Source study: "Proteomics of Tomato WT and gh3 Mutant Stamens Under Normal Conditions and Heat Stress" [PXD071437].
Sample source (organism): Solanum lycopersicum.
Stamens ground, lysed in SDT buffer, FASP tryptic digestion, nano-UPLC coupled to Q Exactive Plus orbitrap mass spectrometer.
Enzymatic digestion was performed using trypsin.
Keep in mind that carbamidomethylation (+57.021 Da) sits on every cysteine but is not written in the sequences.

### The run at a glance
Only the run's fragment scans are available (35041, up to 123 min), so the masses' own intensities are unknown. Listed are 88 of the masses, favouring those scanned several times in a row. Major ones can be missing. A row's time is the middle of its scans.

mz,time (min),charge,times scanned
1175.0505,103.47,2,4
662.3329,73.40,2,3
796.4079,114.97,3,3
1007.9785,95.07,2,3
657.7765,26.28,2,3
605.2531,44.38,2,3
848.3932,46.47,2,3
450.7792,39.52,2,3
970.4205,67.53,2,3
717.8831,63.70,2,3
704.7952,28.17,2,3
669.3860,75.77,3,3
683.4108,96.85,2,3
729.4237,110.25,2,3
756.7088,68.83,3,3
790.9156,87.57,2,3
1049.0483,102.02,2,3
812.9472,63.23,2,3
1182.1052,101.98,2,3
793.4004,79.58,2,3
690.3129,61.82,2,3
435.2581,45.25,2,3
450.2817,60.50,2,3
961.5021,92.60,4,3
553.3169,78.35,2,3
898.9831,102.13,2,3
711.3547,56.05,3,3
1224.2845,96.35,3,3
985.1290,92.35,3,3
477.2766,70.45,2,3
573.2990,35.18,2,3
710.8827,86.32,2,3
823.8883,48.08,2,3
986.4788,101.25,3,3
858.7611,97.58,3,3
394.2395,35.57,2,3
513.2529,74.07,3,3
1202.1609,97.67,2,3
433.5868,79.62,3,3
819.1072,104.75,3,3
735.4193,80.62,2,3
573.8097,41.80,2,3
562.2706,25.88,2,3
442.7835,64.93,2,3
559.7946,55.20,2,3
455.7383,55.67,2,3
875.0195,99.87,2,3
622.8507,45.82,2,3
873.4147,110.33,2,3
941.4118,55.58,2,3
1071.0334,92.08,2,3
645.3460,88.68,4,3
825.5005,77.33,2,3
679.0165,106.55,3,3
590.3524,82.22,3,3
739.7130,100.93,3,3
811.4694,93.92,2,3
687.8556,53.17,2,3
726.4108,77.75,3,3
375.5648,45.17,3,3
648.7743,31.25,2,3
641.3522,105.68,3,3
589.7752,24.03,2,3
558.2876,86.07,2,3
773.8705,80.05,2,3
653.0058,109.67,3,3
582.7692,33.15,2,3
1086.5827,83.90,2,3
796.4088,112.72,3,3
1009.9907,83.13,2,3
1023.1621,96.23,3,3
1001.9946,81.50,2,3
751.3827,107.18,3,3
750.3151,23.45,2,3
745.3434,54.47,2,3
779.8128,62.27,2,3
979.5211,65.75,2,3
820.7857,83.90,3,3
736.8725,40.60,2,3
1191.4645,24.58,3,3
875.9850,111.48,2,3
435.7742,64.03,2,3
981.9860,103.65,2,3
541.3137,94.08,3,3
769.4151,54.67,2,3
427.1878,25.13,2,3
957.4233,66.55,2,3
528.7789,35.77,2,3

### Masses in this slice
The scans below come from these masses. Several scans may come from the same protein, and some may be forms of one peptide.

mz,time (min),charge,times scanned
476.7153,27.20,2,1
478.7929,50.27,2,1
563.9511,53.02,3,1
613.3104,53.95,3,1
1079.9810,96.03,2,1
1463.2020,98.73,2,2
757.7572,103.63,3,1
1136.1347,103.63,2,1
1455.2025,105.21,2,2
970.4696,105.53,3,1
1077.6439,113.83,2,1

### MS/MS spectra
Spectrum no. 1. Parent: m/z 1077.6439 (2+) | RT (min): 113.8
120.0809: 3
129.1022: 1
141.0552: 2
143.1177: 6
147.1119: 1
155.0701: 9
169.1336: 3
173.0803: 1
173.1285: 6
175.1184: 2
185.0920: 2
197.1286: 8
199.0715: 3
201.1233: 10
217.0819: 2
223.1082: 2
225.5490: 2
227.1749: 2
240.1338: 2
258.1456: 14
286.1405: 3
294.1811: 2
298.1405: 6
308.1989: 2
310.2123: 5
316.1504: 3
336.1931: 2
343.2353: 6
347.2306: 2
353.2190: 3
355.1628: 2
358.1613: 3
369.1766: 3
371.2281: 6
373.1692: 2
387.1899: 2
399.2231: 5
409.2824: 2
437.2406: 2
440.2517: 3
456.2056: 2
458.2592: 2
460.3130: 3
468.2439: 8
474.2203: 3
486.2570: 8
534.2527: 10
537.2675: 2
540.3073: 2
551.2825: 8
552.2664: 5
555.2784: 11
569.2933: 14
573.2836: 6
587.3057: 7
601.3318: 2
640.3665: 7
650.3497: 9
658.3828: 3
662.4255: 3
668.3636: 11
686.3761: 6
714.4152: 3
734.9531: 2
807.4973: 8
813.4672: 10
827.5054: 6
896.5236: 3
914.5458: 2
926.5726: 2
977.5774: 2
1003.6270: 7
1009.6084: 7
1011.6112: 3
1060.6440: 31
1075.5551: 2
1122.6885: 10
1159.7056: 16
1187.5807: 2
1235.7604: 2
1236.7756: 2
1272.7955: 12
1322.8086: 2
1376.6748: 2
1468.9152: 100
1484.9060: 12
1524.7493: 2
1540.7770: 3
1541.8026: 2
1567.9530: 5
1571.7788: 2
Peak labels: immonium F at 120.08; y1-18 at 129.10; y1 at 147.11; int(VP-28) at 169.13; a2 at 173.13; int(VP) at 197.13; int(DT-18) at 199.07; b2 at 201.12; int(DT) at 217.08; int(LL) at 227.17; b3-18 at 240.13; b3 at 258.15; int(GID) at 286.14; int(DTV-18) at 298.14; int(PVL) at 310.21; int(DTV) at 316.15; a4 at 343.24; y3 at 347.23; b4-18 at 353.22; b4 at 371.23; int(GIDT) at 387.19; int(LGID) at 399.22; int(VPVL) at 409.28; a5 at 458.26; y4 at 460.31; b5-18 at 468.24; b5 at 486.26; b6-18 at 569.29; b6 at 587.31; b7-18 at 668.36; b7 at 686.38; y14^2+ at 734.95; y7 at 807.50; y19^2+ at 977.58; y9 at 1003.63; y10 at 1060.64; y11 at 1159.71; y12 at 1272.80; y14 at 1468.92; y15 at 1567.95
Best candidate: SLGIDTVPVLVGPVSFLLLSK
Chance of being right: 0.99
Protein: a variant or close relative of 5-methyltetrahydropteroyltriglutamate--homocysteine S-methyltransferase (ER69, A0A3Q7ILD3)

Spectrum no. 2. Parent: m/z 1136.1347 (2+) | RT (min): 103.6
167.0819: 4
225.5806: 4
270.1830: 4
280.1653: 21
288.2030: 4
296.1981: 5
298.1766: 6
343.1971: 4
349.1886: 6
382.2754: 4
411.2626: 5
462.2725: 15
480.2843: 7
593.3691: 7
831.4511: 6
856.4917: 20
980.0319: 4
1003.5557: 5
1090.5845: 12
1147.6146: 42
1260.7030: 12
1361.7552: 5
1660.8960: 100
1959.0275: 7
Peak labels: int(SLP-18) at 280.17; y2 at 288.20; b3-18 at 296.20; int(SLP) at 298.18; int(QTL) at 343.20; b4 at 411.26; b5-18 at 480.28; b6-18 at 593.37; y7 at 856.49; y8 at 1003.56; y9 at 1090.58; y10 at 1147.61; y11 at 1260.70; y12 at 1361.76; y15 at 1660.90
Best candidate: LSLPSLPTTTIGSFPQTLELR
Chance of being right: 0.90
Protein: a variant or close relative of 5-methyltetrahydropteroyltriglutamate--homocysteine S-methyltransferase (ER69, A0A3Q7ILD3)

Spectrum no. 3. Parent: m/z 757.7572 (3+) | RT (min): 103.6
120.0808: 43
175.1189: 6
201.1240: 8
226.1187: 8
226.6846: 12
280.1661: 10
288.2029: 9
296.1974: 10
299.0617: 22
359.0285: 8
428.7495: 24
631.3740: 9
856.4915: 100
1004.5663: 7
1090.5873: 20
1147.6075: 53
Same neutral mass as scan 2, at another charge and at about the same time. Recurring here: scan 2's y2, y7, y9 and y10.
Peak labels: immonium F at 120.08; y1 at 175.12; b2 at 201.12; int(PQ) at 226.12; y2 at 288.20; b3-18 at 296.20; y7^2+ at 428.75; y5 at 631.37; y7 at 856.49; y9 at 1090.59; y10 at 1147.61
Best candidate: LSLPSLPTTTIGSFPQTLELR
Chance of being right: 0.90
Protein: a variant or close relative of 5-methyltetrahydropteroyltriglutamate--homocysteine S-methyltransferase (ER69, A0A3Q7ILD3)

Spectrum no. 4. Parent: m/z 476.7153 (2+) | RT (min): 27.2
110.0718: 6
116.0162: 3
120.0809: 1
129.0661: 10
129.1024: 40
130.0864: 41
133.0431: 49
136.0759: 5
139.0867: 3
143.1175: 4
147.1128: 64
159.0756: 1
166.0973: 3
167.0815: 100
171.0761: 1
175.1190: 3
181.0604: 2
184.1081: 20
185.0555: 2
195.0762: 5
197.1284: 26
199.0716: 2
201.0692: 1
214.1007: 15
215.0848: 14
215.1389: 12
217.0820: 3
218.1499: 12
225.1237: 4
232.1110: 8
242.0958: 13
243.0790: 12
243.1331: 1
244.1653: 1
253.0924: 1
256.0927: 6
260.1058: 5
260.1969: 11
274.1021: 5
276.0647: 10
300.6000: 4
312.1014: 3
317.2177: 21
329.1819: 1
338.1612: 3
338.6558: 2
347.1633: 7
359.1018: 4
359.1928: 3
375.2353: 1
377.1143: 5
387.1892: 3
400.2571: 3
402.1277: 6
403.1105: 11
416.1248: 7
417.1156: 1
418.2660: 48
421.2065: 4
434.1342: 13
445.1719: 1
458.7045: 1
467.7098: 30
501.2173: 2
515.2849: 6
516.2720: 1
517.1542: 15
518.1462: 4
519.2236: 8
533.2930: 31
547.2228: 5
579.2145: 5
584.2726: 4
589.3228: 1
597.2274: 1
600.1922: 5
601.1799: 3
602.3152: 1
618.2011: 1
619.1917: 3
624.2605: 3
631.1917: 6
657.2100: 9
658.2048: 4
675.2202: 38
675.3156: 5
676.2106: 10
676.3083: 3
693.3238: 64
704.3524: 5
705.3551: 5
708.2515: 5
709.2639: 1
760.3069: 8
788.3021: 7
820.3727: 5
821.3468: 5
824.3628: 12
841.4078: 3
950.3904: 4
Peak labels: y1-18 at 129.10; y1-17 at 130.09; immonium C(cam) at 133.04; y1 at 147.11; int(TG) at 159.08; int(DT-18) at 199.07; int(DT) at 217.08; a2 at 232.11; b2-18 at 242.10; b2-17 at 243.08; int(DTG-18) at 256.09; b2 at 260.11; y2 at 260.20; int(DTG) at 274.10; int(CD) at 276.06; y3 at 317.22; y6-18^2+ at 338.16; y6-17^2+ at 338.66; y6^2+ at 347.16; int(CDT-18) at 359.10; int(CDT) at 377.11; int(DTGI) at 387.19; y4-18 at 400.26; b3-18 at 402.13; b3-17 at 403.11; y4 at 418.27; int(CDTG) at 434.13; prec-18^2+ at 467.71; y5-18 at 515.28; b4-18 at 517.15; y5 at 533.29; b5-18 at 618.20; b6-18 at 675.22; y6-18 at 675.32; b6-17 at 676.21; y6 at 693.32; b7-18 at 788.30; y7 at 824.36
Best candidate: QMCDTGIK
Chance of being right: 0.99
Protein: 5-methyltetrahydropteroyltriglutamate--homocysteine S-methyltransferase (ER69, A0A3Q7ILD3)

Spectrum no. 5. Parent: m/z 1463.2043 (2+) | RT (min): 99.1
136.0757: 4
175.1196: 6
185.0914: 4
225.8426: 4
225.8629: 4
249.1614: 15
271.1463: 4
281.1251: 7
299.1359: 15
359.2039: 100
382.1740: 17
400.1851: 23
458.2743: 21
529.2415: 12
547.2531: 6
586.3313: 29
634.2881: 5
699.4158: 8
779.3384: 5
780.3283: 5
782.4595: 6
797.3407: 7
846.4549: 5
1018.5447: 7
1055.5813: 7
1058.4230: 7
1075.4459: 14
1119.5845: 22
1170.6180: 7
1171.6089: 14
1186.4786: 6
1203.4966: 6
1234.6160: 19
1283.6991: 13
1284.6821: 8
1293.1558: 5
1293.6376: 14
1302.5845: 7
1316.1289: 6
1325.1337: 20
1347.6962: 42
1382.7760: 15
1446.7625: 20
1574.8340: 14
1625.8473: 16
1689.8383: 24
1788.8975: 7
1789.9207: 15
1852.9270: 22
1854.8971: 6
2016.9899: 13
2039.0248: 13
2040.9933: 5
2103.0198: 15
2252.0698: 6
Peak labels: immonium Y at 136.08; y1 at 175.12; int(PS) at 185.09; a2 at 249.16; int(PSN-18) at 281.13; int(PSN) at 299.14; y3 at 359.20; int(PSNT) at 400.19; y4 at 458.27; int(PSNTF) at 547.25; y6 at 586.33; int(PSNTFS) at 634.29; y7 at 699.42; y8-64 at 782.46; y8 at 846.45; y10 at 1018.54; y11-64 at 1055.58; y11 at 1119.58; y12-64 at 1170.62; y12 at 1234.62; y13-64 at 1283.70; y24-18^2+ at 1316.13; y24^2+ at 1325.13; y13 at 1347.70; y14-64 at 1382.78; y14 at 1446.76; y15 at 1574.83; y16-64 at 1625.85; y16 at 1689.84; y17 at 1852.93; y19-64 at 2039.02; y19 at 2103.02
Best candidate: YIPSNTFSYYDQVLDTTAM(ox)LGAVPSR
Chance of being right: 0.99
Protein: 5-methyltetrahydropteroyltriglutamate--homocysteine S-methyltransferase (ER69, A0A3Q7ILD3)

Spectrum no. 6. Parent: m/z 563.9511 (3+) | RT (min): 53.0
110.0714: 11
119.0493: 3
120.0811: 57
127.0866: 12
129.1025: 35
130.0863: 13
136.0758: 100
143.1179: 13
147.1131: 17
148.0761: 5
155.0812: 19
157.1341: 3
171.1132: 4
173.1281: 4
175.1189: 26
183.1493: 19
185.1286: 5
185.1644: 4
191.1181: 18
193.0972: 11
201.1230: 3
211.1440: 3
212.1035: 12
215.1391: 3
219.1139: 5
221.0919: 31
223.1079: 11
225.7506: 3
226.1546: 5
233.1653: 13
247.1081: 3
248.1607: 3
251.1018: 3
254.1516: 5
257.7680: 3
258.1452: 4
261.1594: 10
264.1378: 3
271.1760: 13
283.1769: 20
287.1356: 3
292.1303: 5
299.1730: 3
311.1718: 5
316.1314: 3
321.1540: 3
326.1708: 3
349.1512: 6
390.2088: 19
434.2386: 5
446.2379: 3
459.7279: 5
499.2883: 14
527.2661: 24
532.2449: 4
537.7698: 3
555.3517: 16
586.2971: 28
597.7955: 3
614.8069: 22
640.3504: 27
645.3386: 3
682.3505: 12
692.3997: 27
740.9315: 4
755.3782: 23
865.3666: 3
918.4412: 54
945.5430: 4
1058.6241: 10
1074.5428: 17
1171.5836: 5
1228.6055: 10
Peak labels: immonium H at 110.07; int(GP-28) at 127.09; immonium Y at 136.08; int(GI-28) at 143.12; int(GP) at 155.08; int(GI) at 171.11; y1 at 175.12; a2 at 193.10; int(GPG) at 212.10; b2 at 221.09; int(PGV) at 254.15; y4^2+ at 264.14; b3 at 292.13; int(GAGI) at 299.17; int(GPGV) at 311.17; a4 at 321.15; b4 at 349.15; y3 at 390.21; y7^2+ at 459.73; y4 at 527.27; y9^2+ at 537.77; y10^2+ at 586.30; y11^2+ at 614.81; y5 at 640.35; y6 at 755.38; y7 at 918.44; y10 at 1171.58; y11 at 1228.61
Best candidate: YGAGIGPGVYDIHSQR
Chance of being right: 0.99
Protein: a variant or close relative of 5-methyltetrahydropteroyltriglutamate--homocysteine S-methyltransferase (ER69, A0A3Q7ILD3)

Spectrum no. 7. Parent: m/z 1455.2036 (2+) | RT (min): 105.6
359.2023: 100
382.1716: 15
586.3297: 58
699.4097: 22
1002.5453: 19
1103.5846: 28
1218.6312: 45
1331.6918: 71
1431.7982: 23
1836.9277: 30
Relative to scan 5, the neutral mass is about 16.00 Da lighter. Shared peaks include scan 5's y3, y6 and y7. Moved by the same mass: scan 5's y10 to 1002.55, y11 to 1103.58, y12 to 1218.63, y13 to 1331.69, y17 to 1836.93.
Peak labels: y3 at 359.20; y6 at 586.33; y7 at 699.41; y10 at 1002.55; y11 at 1103.58; y12 at 1218.63; y13 at 1331.69; y17 at 1836.93
Best candidate: YIPSNTFSYYDQVLDTTAMLGAVPSR
Chance of being right: 0.90
Protein: 5-methyltetrahydropteroyltriglutamate--homocysteine S-methyltransferase (ER69, A0A3Q7ILD3)

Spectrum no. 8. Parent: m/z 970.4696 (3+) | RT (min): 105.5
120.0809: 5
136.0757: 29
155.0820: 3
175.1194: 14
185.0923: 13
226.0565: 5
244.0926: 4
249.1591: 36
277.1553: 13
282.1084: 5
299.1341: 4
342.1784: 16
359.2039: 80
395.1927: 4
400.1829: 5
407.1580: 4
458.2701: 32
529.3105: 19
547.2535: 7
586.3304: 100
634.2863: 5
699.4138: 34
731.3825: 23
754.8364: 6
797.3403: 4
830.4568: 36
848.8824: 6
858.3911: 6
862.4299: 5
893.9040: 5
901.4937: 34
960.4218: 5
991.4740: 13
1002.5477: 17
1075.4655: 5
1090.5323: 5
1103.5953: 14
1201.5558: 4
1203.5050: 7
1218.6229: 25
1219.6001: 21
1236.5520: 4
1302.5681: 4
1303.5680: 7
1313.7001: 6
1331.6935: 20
Same neutral mass as scan 7, at another charge and at about the same time. Shared peaks include scan 7's y3, y6, y7, y10, y11, y12 and y13.
Peak labels: immonium F at 120.08; immonium Y at 136.08; y1 at 175.12; int(PS) at 185.09; int(DQ) at 244.09; a2 at 249.16; b2 at 277.16; int(PSN) at 299.13; y3-17 at 342.18; y3 at 359.20; int(PSNT) at 400.18; int(YDQ) at 407.16; y4 at 458.27; y5 at 529.31; int(PSNTF) at 547.25; y6 at 586.33; int(PSNTFS) at 634.29; y7 at 699.41; y8 at 830.46; y9 at 901.49; y18-18^2+ at 991.47; y10 at 1002.55; y11 at 1103.60; y12 at 1218.62; b10 at 1236.55; y13-18 at 1313.70; y13 at 1331.69
Best candidate: YIPSNTFSYYDQVLDTTAMLGAVPSR
Chance of being right: 0.99
Protein: 5-methyltetrahydropteroyltriglutamate--homocysteine S-methyltransferase (ER69, A0A3Q7ILD3)

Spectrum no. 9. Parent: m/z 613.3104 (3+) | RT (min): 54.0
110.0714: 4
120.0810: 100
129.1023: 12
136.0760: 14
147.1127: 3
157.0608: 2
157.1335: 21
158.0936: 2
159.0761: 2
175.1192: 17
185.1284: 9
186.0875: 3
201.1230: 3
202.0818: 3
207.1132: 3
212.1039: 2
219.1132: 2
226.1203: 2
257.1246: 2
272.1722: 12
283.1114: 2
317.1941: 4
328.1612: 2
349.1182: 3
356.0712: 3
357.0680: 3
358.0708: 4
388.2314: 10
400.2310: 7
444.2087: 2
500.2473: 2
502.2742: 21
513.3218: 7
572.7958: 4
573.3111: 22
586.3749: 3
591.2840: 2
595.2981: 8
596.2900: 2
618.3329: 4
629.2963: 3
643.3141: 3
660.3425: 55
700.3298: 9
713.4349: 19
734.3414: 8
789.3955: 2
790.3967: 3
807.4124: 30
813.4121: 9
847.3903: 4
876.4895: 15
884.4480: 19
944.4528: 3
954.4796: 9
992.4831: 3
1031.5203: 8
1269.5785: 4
Peak labels: immonium F at 120.08; a2 at 157.13; y1-17 at 158.09; int(SA) at 159.08; y1 at 175.12; b2 at 185.13; int(GQ) at 186.09; int(AF) at 219.11; int(AGQ) at 257.12; y3 at 317.19; int(ANAA) at 328.16; y4 at 388.23; int(KDEA) at 444.21; y5 at 502.27; y6 at 573.31; y7-17 at 643.31; y7 at 660.34; y8-18 at 789.40; y8 at 807.41; b8 at 813.41; b9 at 884.45; y9 at 954.48; b10 at 1031.52; y12 at 1269.58
Best candidate: ALAGQKDEAFFSANAAAR
Chance of being right: 0.99
Protein: a variant or close relative of 5-methyltetrahydropteroyltriglutamate--homocysteine S-methyltransferase (ER69, A0A3Q7ILD3)

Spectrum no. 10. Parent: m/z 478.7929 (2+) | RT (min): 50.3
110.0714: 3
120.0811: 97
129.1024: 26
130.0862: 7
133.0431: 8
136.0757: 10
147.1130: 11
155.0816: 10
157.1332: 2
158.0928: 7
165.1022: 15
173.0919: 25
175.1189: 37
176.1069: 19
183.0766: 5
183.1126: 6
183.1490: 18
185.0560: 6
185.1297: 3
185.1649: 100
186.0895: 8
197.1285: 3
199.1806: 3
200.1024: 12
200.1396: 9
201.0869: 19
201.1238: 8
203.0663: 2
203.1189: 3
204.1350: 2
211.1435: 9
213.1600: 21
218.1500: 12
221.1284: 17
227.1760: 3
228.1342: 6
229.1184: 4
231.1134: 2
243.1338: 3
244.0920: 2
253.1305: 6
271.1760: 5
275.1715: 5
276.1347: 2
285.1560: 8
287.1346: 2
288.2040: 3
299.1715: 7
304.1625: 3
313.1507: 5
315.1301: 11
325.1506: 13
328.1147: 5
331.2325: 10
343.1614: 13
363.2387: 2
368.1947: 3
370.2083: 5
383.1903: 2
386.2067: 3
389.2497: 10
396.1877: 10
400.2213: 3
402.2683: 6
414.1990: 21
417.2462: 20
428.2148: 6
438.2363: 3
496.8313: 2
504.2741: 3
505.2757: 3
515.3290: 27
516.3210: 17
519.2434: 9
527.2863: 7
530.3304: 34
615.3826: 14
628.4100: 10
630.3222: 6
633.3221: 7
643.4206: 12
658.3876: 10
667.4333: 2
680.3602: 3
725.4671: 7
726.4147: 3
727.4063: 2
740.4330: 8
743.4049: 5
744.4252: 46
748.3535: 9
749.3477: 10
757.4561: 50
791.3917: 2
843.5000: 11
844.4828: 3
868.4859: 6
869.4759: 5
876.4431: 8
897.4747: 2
Peak labels: y1-18 at 129.10; y1-17 at 130.09; y1 at 147.11; a2 at 185.16; y2-18 at 200.14; y2-17 at 201.12; b2 at 213.16; y2 at 218.15; int(VNA) at 285.16; int(NAL) at 299.17; int(EVN-18) at 325.15; y3 at 331.23; int(EVN) at 343.16; int(NALA) at 370.21; y4 at 402.27; int(EVNA) at 414.20; y6 at 615.38; y7-18 at 726.41; y7 at 744.43; y8 at 843.50
Best candidate: LVEVNALAK
Chance of being right: 0.99
Protein: a variant or close relative of 5-methyltetrahydropteroyltriglutamate--homocysteine S-methyltransferase (ER69, A0A3Q7ILD3)

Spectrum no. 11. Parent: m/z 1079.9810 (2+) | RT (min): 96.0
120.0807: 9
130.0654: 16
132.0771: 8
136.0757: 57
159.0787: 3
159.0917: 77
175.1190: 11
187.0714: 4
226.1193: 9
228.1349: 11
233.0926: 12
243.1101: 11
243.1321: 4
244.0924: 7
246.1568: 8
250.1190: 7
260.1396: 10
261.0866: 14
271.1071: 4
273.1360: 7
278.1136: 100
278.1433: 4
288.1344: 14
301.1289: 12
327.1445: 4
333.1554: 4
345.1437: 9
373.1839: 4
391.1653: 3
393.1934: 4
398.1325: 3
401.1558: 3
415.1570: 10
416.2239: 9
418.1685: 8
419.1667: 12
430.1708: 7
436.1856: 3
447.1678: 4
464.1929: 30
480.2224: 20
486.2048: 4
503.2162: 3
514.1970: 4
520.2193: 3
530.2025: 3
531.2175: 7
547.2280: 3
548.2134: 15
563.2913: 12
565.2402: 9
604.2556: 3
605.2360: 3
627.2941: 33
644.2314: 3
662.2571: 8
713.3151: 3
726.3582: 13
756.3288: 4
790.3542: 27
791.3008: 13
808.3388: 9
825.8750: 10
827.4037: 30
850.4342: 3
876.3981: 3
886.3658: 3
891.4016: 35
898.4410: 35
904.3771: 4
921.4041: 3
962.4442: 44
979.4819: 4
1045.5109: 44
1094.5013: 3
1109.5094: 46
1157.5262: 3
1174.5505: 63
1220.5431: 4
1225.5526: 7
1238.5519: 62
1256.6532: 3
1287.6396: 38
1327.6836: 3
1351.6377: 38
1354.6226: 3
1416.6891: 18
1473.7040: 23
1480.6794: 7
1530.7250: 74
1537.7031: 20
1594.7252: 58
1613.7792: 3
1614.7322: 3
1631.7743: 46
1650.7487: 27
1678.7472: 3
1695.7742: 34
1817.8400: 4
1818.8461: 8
Peak labels: immonium F at 120.08; immonium Y at 136.08; immonium W at 159.09; y1 at 175.12; int(GE) at 187.07; int(EI) at 243.13; int(GGE) at 244.09; y2 at 246.16; a2 at 250.12; int(WT-28) at 260.14; b2-17 at 261.09; int(NW-28) at 273.14; b2 at 278.11; int(WT) at 288.13; int(NW) at 301.13; int(TGGE) at 345.14; y3 at 393.19; y4-64 at 416.22; b3-17 at 447.17; b3 at 464.19; y4 at 480.22; b4-18 at 547.23; b4-17 at 548.21; y5-64 at 563.29; b4 at 565.24; b5-18 at 604.26; b5-17 at 605.24; y5 at 627.29; b6-17 at 662.26; y6-64 at 726.36; y6 at 790.35; b7-17 at 791.30; y7-64 at 827.40; y7 at 891.40; y8-64 at 898.44; b8-17 at 904.38; b8 at 921.40; y8 at 962.44; y9-64 at 1045.51; y9 at 1109.51; y10-64 at 1174.55; y10-18 at 1220.54; y10 at 1238.55; y11-64 at 1287.64; y11 at 1351.64; y12-64 at 1416.69; y13-64 at 1473.70; y12 at 1480.68; y14-64 at 1530.73; y13 at 1537.70; y14 at 1594.73; y15-64 at 1631.77; y15-17 at 1678.75; y15 at 1695.77; y16-64 at 1817.84
Best candidate: YNWTGGEIEFATYFSM(ox)AR
Chance of being right: 0.99
Protein: 5-methyltetrahydropteroyltriglutamate--homocysteine S-methyltransferase (ER69, A0A3Q7ILD3)

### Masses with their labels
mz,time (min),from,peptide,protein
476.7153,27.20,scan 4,QMCDTGIK,ER69
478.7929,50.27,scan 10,LVEVNALAK,a variant or close relative of ER69
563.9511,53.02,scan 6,YGAGIGPGVYDIHSQR,a variant or close relative of ER69
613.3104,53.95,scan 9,ALAGQKDEAFFSANAAAR,a variant or close relative of ER69
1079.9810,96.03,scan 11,YNWTGGEIEFATYFSM(ox)AR,ER69
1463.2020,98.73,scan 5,YIPSNTFSYYDQVLDTTAM(ox)LGAVPSR,ER69
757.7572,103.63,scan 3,LSLPSLPTTTIGSFPQTLELR,a variant or close relative of ER69
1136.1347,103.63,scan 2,LSLPSLPTTTIGSFPQTLELR,a variant or close relative of ER69
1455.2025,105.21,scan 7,YIPSNTFSYYDQVLDTTAMLGAVPSR,ER69
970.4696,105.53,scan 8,YIPSNTFSYYDQVLDTTAMLGAVPSR,ER69
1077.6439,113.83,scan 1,SLGIDTVPVLVGPVSFLLLSK,a variant or close relative of ER69

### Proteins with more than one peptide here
- Scans 1, 2, 3, 4, 5, 6, 7, 8, 9, 10 and 11: 8 peptides of 5-methyltetrahydropteroyltriglutamate--homocysteine S-methyltransferase (ER69, A0A3Q7ILD3) or of its close relatives.